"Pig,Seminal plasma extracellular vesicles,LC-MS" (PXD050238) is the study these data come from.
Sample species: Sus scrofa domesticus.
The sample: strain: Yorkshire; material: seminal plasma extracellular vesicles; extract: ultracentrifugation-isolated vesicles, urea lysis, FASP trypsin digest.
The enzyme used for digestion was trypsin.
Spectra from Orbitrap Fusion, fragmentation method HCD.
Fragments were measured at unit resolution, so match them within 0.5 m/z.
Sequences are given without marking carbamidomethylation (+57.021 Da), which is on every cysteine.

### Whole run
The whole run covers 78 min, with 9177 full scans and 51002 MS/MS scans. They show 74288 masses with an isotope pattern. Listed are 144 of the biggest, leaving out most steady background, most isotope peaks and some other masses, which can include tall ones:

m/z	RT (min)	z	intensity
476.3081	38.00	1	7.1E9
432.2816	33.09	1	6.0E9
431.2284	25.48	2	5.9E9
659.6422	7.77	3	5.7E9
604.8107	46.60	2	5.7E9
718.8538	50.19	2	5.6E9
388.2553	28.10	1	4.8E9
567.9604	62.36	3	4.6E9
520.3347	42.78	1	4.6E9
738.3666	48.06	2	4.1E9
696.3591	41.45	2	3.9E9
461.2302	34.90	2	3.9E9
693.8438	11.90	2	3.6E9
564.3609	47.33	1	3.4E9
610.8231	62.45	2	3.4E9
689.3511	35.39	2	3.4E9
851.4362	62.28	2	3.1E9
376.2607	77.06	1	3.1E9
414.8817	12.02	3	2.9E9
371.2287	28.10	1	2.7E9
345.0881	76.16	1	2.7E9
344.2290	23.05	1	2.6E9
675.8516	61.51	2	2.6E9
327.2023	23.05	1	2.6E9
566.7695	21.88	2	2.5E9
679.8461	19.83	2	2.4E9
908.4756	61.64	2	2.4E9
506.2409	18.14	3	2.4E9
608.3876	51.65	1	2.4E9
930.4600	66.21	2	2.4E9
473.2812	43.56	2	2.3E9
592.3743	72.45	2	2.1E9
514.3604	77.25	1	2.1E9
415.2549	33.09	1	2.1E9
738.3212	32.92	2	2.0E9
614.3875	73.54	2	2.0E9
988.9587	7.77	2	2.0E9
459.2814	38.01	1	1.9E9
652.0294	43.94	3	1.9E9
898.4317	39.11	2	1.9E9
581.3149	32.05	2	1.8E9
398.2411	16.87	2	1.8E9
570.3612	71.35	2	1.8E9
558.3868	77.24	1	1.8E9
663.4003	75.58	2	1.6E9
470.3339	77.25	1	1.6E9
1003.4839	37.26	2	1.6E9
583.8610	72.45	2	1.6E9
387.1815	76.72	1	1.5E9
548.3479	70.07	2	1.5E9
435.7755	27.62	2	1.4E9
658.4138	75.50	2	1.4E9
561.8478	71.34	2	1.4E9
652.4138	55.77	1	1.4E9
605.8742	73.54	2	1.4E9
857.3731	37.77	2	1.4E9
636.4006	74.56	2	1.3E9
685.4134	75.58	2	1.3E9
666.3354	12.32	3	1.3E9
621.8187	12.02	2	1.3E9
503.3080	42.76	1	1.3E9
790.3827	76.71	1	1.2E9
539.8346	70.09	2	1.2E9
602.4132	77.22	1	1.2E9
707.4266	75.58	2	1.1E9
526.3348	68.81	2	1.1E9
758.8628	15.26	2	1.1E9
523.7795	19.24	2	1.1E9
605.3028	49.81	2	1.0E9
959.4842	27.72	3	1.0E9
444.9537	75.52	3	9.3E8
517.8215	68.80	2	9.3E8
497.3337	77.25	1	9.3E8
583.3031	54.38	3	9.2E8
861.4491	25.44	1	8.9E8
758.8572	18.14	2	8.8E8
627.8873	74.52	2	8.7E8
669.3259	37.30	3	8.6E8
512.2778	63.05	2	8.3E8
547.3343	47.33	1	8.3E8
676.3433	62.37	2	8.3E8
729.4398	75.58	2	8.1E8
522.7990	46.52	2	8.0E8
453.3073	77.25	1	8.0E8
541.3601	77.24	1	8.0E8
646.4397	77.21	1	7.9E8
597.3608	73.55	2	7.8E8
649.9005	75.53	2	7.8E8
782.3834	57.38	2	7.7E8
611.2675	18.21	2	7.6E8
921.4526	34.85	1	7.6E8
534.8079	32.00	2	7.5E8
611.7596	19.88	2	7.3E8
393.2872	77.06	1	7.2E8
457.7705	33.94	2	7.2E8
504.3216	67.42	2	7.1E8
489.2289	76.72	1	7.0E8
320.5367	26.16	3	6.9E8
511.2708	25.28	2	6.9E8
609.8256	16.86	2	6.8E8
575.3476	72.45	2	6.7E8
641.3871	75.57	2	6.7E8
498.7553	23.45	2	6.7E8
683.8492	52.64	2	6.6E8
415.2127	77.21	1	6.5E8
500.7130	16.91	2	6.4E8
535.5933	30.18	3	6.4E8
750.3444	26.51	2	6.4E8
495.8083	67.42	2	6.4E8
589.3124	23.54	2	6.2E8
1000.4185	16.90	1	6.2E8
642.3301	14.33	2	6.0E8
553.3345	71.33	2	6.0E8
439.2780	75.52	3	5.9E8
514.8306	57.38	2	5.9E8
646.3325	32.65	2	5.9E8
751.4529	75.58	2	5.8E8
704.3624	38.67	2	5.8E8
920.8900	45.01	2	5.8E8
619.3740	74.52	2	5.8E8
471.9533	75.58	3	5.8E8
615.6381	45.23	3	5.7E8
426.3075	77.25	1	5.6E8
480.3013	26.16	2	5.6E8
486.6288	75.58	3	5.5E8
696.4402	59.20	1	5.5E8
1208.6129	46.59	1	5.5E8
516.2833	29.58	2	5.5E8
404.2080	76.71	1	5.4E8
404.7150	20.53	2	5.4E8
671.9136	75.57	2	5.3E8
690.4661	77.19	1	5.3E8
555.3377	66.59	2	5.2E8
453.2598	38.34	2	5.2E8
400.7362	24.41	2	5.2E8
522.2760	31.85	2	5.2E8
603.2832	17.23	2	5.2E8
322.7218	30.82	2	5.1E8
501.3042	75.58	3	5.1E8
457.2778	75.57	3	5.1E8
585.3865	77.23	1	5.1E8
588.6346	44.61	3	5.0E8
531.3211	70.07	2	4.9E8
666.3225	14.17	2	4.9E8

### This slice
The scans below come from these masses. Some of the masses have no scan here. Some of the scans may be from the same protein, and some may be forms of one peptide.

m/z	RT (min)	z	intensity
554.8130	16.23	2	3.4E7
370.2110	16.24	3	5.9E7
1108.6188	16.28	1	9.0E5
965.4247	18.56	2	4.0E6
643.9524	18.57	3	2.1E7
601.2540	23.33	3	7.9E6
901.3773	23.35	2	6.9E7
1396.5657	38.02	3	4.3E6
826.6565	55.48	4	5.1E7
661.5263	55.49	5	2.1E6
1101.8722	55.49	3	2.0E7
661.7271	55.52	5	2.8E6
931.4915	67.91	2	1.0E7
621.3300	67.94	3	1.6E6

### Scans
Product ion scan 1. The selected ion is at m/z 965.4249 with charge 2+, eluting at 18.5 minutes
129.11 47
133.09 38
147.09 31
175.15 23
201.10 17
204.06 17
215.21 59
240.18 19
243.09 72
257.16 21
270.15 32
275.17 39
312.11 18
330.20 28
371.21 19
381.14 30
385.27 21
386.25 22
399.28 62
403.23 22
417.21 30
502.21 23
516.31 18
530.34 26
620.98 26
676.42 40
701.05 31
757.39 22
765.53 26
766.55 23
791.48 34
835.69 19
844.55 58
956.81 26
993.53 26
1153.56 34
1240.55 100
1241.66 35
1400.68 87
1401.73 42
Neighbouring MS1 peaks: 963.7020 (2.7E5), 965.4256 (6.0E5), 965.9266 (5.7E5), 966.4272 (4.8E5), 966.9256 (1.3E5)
Possible sequences:
#1 LESSLCSCSDDCLQKK: high
Peak labels:
| m/z | ion |
|---|---|
| 129.11 | y1-H2O |
| 147.09 | y1 |
| 215.21 | a2 |
| 243.09 | b2 |
| 257.16 | y2-H2O |
| 275.17 | y2 |
| 312.11 | b3-H2O |
| 330.20 | b3 |
| 385.27 | y3-H2O |
| 386.25 | y3-NH3 |
| 399.28 | b4-H2O |
| 403.23 | y3 |
| 417.21 | b4 |
| 502.21 | a5 |
| 516.31 | y4 |
| 530.34 | b5 |
| 620.98 | y10++ |
| 676.42 | y5 |
| 701.05 | y11++ |
| 757.39 | y12++ |
| 791.48 | y6 |
| 844.55 | y14++ |
| 993.53 | y8 |
| 1153.56 | y9 |
| 1240.55 | y10 |
| 1241.66 | y10 isotope |
| 1400.68 | y11 |
| 1401.73 | y11 isotope |

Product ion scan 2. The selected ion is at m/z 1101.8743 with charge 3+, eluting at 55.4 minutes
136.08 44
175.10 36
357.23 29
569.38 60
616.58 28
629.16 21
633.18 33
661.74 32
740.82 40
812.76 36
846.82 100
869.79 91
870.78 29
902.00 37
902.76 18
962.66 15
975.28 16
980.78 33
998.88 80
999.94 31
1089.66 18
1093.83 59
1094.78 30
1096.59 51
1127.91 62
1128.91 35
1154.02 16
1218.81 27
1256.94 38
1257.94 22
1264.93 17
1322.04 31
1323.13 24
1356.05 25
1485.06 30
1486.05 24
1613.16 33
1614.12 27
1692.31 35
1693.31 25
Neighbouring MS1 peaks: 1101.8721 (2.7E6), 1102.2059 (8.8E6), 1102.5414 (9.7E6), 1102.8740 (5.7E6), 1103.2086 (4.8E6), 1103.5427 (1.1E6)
Possible sequences:
#1 AERPDFYTIYVEQPDSAGHEEGPVSAAVIR: high
Peak labels:
| m/z | ion |
|---|---|
| 136.08 | immonium Y |
| 357.23 | b3 |
| 569.38 | b5 |
| 616.58 | y6 |
| 629.16 | b10++ |
| 633.18 | y12++ |
| 661.74 | y13++ |
| 740.82 | y15++ |
| 812.76 | y8 |
| 846.82 | y17++ |
| 869.79 | y9 |
| 870.78 | y9 isotope |
| 962.66 | b8-H2O |
| 975.28 | y19++ |
| 980.78 | b8 |
| 998.88 | y10 |
| 999.94 | y10 isotope |
| 1093.83 | b9 |
| 1094.78 | b9 isotope |
| 1127.91 | y11 |
| 1128.91 | y11 isotope |
| 1154.02 | b20++ or y22-H2O++ |
| 1256.94 | b10 |
| 1257.94 | b10 isotope |
| 1264.93 | y12 |
| 1322.04 | y13 |
| 1323.13 | y13 isotope |
| 1356.05 | b11 |
| 1485.06 | b12 |
| 1486.05 | b12 isotope |
| 1613.16 | b13 |
| 1614.12 | b13 isotope |
| 1692.31 | y17 |
| 1693.31 | y17 isotope |

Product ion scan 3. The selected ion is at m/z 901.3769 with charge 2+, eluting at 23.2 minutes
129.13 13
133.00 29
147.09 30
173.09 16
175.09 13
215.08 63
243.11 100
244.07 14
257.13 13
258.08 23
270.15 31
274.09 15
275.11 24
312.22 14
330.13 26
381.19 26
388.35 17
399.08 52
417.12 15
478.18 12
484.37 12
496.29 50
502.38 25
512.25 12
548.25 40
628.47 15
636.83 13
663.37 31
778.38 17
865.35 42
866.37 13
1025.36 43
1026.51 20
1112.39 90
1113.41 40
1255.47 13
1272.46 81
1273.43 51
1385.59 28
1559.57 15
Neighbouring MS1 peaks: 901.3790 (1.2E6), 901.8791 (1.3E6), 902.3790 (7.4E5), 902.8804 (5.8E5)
Against scan 1, the neutral mass is about 128.10 Da lighter. The peaks in common include scan 1's b2, b3, b4 and y1. Shifted by that mass: that scan's y3 to 275.11 (y2 here), y4 to 388.35 (y3 here), y5 to 548.25 (y4 here), y6 to 663.37 (y5 here), y8 to 865.35 (y7 here).
Possible sequences:
#1 LESSLCSCSDDCLQK: high
Peak labels:
| m/z | ion |
|---|---|
| 129.13 | y1-H2O |
| 147.09 | y1 |
| 215.08 | a2 |
| 243.11 | b2 |
| 257.13 | y2-H2O |
| 258.08 | y2-NH3 |
| 275.11 | y2 |
| 312.22 | b3-H2O |
| 330.13 | b3 |
| 388.35 | y3 |
| 399.08 | b4-H2O |
| 417.12 | b4 |
| 502.38 | a5 |
| 512.25 | b5-H2O |
| 548.25 | y4 |
| 636.83 | y10++ |
| 663.37 | y5 |
| 778.38 | y6 |
| 865.35 | y7 |
| 866.37 | y7 isotope |
| 1025.36 | y8 |
| 1026.51 | y8 isotope |
| 1112.39 | y9 |
| 1113.41 | y9 isotope |
| 1255.47 | y10-NH3 |
| 1272.46 | y10 |
| 1273.43 | y10 isotope |
| 1385.59 | y11 |
| 1559.57 | y13 |

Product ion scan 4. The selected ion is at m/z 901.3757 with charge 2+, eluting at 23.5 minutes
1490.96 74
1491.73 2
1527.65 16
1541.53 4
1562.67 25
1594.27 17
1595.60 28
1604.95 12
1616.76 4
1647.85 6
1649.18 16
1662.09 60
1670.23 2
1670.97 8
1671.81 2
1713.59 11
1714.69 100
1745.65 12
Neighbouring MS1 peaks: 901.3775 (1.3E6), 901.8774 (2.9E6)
Possible sequences:
#1 LESSLCSCSDDCLQK: low
Peak labels:
| m/z | ion |
|---|---|
| 1527.65 | b13 |
| 1541.53 | y13-H2O |

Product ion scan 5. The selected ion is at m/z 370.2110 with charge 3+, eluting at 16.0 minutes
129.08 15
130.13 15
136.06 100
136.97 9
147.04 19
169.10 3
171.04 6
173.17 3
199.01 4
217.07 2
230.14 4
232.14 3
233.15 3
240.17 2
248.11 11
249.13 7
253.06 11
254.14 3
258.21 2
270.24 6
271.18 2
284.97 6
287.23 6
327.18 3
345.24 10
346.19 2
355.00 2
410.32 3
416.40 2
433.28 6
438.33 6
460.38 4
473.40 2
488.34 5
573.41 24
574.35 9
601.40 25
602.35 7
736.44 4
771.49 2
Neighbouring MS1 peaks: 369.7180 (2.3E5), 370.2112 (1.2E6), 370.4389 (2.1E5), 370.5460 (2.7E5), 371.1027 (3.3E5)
Possible sequences:
#1 YLRPAYPTK: high
Peak labels:
| m/z | ion |
|---|---|
| 129.08 | y1-H2O |
| 130.13 | y1-NH3 |
| 136.06 | immonium Y |
| 147.04 | y1 |
| 173.17 | y3++ |
| 230.14 | y2-H2O |
| 248.11 | y2 |
| 327.18 | y3-H2O |
| 345.24 | y3 |
| 433.28 | b3 |
| 573.41 | a5 |
| 601.40 | b5 |
| 602.35 | b5 isotope |

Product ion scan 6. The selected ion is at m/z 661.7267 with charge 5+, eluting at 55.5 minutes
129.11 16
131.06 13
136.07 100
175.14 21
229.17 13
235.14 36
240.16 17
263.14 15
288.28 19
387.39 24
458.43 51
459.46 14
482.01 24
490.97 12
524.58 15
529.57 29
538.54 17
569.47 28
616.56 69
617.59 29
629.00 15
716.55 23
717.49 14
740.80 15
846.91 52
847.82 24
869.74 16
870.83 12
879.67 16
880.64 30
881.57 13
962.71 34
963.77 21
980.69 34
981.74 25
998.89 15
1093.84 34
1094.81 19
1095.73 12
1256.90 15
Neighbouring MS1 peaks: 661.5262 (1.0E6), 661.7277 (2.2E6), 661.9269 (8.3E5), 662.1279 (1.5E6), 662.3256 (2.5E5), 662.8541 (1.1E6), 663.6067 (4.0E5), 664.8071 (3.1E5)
Possible sequences:
#1 AERPDFYTIYVEQPDSAGHEEGPVSAAVIR isolated at M+1: high
Peak labels:
| m/z | ion |
|---|---|
| 136.07 | immonium Y |
| 175.14 | y1 |
| 288.28 | y2 |
| 387.39 | y3 |
| 458.43 | y4 |
| 459.46 | y4 isotope |
| 490.97 | b8++ |
| 529.57 | y5 |
| 569.47 | b5 |
| 616.56 | y6 |
| 617.59 | y6 isotope |
| 629.00 | b10++ |
| 716.55 | b6 |
| 717.49 | b6 isotope |
| 740.80 | y15++ |
| 846.91 | y17++ |
| 869.74 | y9 |
| 879.67 | b7 |
| 962.71 | b8-H2O |
| 963.77 | b8-H2O isotope |
| 980.69 | b8 |
| 981.74 | b8 isotope |
| 998.89 | y10 |
| 1093.84 | b9 |
| 1094.81 | b9 isotope |
| 1256.90 | b10 |

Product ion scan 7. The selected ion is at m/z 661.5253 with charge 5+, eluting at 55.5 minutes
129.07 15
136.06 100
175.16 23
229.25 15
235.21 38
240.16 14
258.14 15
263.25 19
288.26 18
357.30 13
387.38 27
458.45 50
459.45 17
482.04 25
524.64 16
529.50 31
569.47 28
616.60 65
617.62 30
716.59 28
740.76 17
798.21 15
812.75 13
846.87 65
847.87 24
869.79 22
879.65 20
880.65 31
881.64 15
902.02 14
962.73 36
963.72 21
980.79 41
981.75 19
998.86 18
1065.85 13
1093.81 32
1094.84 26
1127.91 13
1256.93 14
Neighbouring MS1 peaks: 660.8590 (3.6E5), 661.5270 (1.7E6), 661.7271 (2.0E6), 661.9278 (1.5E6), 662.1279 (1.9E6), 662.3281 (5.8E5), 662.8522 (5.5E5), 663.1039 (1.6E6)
The same neutral mass as scan 2, at another charge and at about the same time. The peaks in common include scan 2's b10, y6, y8, y9, y10, y11, y15++ and y17++.
Possible sequences:
#1 AERPDFYTIYVEQPDSAGHEEGPVSAAVIR: high
Peak labels:
| m/z | ion |
|---|---|
| 136.06 | immonium Y |
| 175.16 | y1 |
| 288.26 | y2 |
| 357.30 | b3 |
| 387.38 | y3 |
| 458.45 | y4 |
| 459.45 | y4 isotope |
| 529.50 | y5 |
| 569.47 | b5 |
| 616.60 | y6 |
| 617.62 | y6 isotope |
| 716.59 | b6 |
| 740.76 | y15++ |
| 798.21 | y16++ |
| 812.75 | y8 |
| 846.87 | y17++ |
| 869.79 | y9 |
| 879.65 | b7 |
| 962.73 | b8-H2O |
| 963.72 | b8-H2O isotope |
| 980.79 | b8 |
| 981.75 | b8 isotope |
| 998.86 | y10 |
| 1093.81 | b9 |
| 1094.84 | b9 isotope |
| 1127.91 | y11 |
| 1256.93 | b10 |

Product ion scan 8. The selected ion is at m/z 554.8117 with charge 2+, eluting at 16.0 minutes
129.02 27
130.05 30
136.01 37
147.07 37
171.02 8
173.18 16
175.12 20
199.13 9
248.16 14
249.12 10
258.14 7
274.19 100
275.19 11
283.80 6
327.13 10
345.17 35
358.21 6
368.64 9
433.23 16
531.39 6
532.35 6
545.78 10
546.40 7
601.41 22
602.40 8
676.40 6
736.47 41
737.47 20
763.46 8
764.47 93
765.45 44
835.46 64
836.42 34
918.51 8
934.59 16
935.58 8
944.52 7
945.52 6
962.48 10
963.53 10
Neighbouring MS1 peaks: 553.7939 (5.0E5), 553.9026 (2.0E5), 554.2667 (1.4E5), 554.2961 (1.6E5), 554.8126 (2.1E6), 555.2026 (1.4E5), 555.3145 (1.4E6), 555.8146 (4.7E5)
The same neutral mass as scan 5, at another charge and at about the same time. Recurring here: scan 5's b3, b5, y1, y2 and y3.
Possible sequences:
#1 YLRPAYPTK: high
Peak labels:
| m/z | ion |
|---|---|
| 129.02 | y1-H2O |
| 130.05 | y1-NH3 |
| 147.07 | y1 |
| 248.16 | y2 |
| 327.13 | y3-H2O |
| 345.17 | y3 |
| 433.23 | b3 |
| 545.78 | parent-H2O++ |
| 601.41 | b5 |
| 602.40 | b5 isotope |
| 676.40 | y6 |
| 764.47 | b6 |
| 765.45 | b6 isotope |
| 944.52 | b8-H2O |
| 962.48 | b8 |

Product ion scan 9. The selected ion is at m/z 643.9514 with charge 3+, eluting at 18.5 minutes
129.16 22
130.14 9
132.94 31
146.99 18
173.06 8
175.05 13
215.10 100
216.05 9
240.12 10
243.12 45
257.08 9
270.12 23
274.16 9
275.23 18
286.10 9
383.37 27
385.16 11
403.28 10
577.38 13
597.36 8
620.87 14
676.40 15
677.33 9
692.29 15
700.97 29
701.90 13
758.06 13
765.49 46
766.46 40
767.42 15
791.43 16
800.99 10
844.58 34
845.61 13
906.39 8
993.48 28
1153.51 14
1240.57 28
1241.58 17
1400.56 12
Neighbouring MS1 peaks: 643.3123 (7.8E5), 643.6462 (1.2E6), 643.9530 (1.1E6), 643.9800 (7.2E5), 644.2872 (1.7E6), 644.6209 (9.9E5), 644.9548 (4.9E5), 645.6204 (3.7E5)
Same neutral mass as scan 1, in a different charge state and at about the same time. Shared peaks include scan 1's y6, y8, y9, y10, y10++, y11, y11++ and y14++.
Possible sequences:
#1 LESSLCSCSDDCLQKK: high
Peak labels:
| m/z | ion |
|---|---|
| 129.16 | y1-H2O |
| 146.99 | y1 |
| 215.10 | a2 |
| 243.12 | b2 |
| 275.23 | y2 |
| 385.16 | y9+++ or y3-H2O |
| 403.28 | y3 |
| 577.38 | y9++ |
| 620.87 | y10++ |
| 676.40 | y5 |
| 700.97 | y11++ |
| 791.43 | y6 |
| 800.99 | y13++ |
| 844.58 | y14++ |
| 906.39 | y7 |
| 993.48 | y8 |
| 1153.51 | y9 |
| 1240.57 | y10 |
| 1241.58 | y10 isotope |
| 1400.56 | y11 |

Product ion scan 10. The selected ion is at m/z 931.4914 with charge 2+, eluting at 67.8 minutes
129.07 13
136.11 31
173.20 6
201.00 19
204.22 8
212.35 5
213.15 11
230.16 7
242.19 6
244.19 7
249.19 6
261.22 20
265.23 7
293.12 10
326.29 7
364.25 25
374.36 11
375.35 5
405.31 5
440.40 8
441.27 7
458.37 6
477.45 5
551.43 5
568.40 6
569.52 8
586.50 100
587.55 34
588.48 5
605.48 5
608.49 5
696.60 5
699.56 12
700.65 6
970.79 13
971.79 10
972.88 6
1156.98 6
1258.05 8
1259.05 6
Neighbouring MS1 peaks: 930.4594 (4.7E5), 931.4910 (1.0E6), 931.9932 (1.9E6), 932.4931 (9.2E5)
Possible sequences:
#1 AEYLQTWGTLIPN[+0.9840]INK: fairly high
#2 AEYLQTWGTLIPNIN[+0.9840]K: very low
Positional isomers that this scan does not fully resolve.
Peak labels under the best match:
| m/z | ion |
|---|---|
| 129.07 | y1-H2O |
| 136.11 | immonium Y |
| 173.20 | a2 |
| 201.00 | b2 |
| 244.19 | y2-NH3 |
| 261.22 | y2 |
| 364.25 | b3 |
| 374.36 | y3 |
| 477.45 | b4 |
| 568.40 | y5-H2O |
| 569.52 | y5-NH3 |
| 586.50 | y5 |
| 587.55 | y5 isotope |
| 605.48 | b5 |
| 699.56 | y6 |
| 700.65 | y6 isotope |
| 970.79 | y9 |
| 971.79 | y9 isotope |

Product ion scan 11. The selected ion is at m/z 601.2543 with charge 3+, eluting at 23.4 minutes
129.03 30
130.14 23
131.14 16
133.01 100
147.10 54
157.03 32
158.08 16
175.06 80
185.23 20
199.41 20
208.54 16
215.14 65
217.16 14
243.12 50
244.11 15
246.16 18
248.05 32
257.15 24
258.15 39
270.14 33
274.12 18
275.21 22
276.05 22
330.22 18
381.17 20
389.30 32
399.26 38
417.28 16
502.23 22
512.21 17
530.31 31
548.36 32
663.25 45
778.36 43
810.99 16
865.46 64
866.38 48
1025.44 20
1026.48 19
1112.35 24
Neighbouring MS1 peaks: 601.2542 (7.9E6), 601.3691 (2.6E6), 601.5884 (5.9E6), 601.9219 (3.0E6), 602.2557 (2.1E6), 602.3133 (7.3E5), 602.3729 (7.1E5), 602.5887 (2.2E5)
Same neutral mass as scan 3, at another charge and at about the same time. The peaks in common include scan 3's y1, y2, y4, y5, y6, y7, y8 and y9.
Possible sequences:
#1 LESSLCSCSDDCLQK: high
Peak labels:
| m/z | ion |
|---|---|
| 147.10 | y1 |
| 215.14 | a2 |
| 243.12 | b2 |
| 257.15 | y2-H2O |
| 258.15 | y2-NH3 |
| 275.21 | y2 |
| 330.22 | b3 |
| 389.30 | b7++ |
| 417.28 | b4 |
| 502.23 | a5 |
| 530.31 | b5 |
| 548.36 | y4 |
| 663.25 | y5 |
| 778.36 | y6 |
| 865.46 | y7 |
| 1025.44 | y8 |
| 1112.35 | y9 |

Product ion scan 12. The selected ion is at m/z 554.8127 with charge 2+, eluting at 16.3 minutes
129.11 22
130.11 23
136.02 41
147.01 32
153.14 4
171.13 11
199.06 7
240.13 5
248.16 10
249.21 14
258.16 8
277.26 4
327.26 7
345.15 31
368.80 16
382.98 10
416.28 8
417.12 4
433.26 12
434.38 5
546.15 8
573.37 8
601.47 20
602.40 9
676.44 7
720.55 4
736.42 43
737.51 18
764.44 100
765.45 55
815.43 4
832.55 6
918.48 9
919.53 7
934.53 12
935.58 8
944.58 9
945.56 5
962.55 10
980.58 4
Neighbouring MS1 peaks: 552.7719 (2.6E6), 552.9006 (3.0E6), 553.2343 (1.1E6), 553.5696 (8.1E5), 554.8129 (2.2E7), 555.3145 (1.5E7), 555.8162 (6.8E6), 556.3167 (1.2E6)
Same neutral mass as scan 5, in a different charge state and at about the same time. The peaks in common include scan 5's b3, b5, y1, y2 and y3.
Possible sequences:
#1 YLRPAYPTK: high
Peak labels:
| m/z | ion |
|---|---|
| 129.11 | y1-H2O |
| 130.11 | y1-NH3 |
| 147.01 | y1 |
| 248.16 | y2 |
| 249.21 | a2 |
| 277.26 | b2 |
| 327.26 | y3-H2O |
| 345.15 | y3 |
| 382.98 | b6++ |
| 416.28 | b3-NH3 |
| 433.26 | b3 |
| 434.38 | b3 isotope |
| 573.37 | a5 |
| 601.47 | b5 |
| 602.40 | b5 isotope |
| 676.44 | y6 |
| 736.42 | a6 |
| 764.44 | b6 |
| 765.45 | b6 isotope |
| 815.43 | y7-NH3 |
| 832.55 | y7 |
| 934.53 | a8 |
| 944.58 | b8-H2O |
| 962.55 | b8 |

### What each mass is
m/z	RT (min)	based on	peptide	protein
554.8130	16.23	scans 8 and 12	YLRPAYPTK	ENPP3
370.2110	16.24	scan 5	YLRPAYPTK	ENPP3
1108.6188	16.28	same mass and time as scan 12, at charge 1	YLRPAYPTK	ENPP3
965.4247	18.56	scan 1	LESSLCSCSDDCLQKK	ENPP3
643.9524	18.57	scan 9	LESSLCSCSDDCLQKK	ENPP3
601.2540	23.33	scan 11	LESSLCSCSDDCLQK	ENPP3
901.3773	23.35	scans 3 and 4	LESSLCSCSDDCLQK	ENPP3
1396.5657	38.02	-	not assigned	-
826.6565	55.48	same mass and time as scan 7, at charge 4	AERPDFYTIYVEQPDSAGHEEGPVSAAVIR	ENPP3
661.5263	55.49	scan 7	AERPDFYTIYVEQPDSAGHEEGPVSAAVIR	ENPP3
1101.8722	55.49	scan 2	AERPDFYTIYVEQPDSAGHEEGPVSAAVIR	ENPP3
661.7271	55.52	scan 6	AERPDFYTIYVEQPDSAGHEEGPVSAAVIR isolated at M+1	ENPP3
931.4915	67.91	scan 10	AEYLQTWGTLIPN[+0.9840]INK (site uncertain)	ENPP3
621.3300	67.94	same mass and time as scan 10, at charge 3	AEYLQTWGTLIPN[+0.9840]INK (site uncertain)	ENPP3

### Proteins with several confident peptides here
- Scans 1, 2, 3, 5, 6, 7, 8, 9, 10, 11 and 12: 5 peptides of Ectonucleotide pyrophosphatase/phosphodiesterase family member 3 (ENPP3, K7GMV8). These scans cover residues 108-123, 171-186, 196-204 and 311-340 of its 874 residues. Scan 4 may belong here too.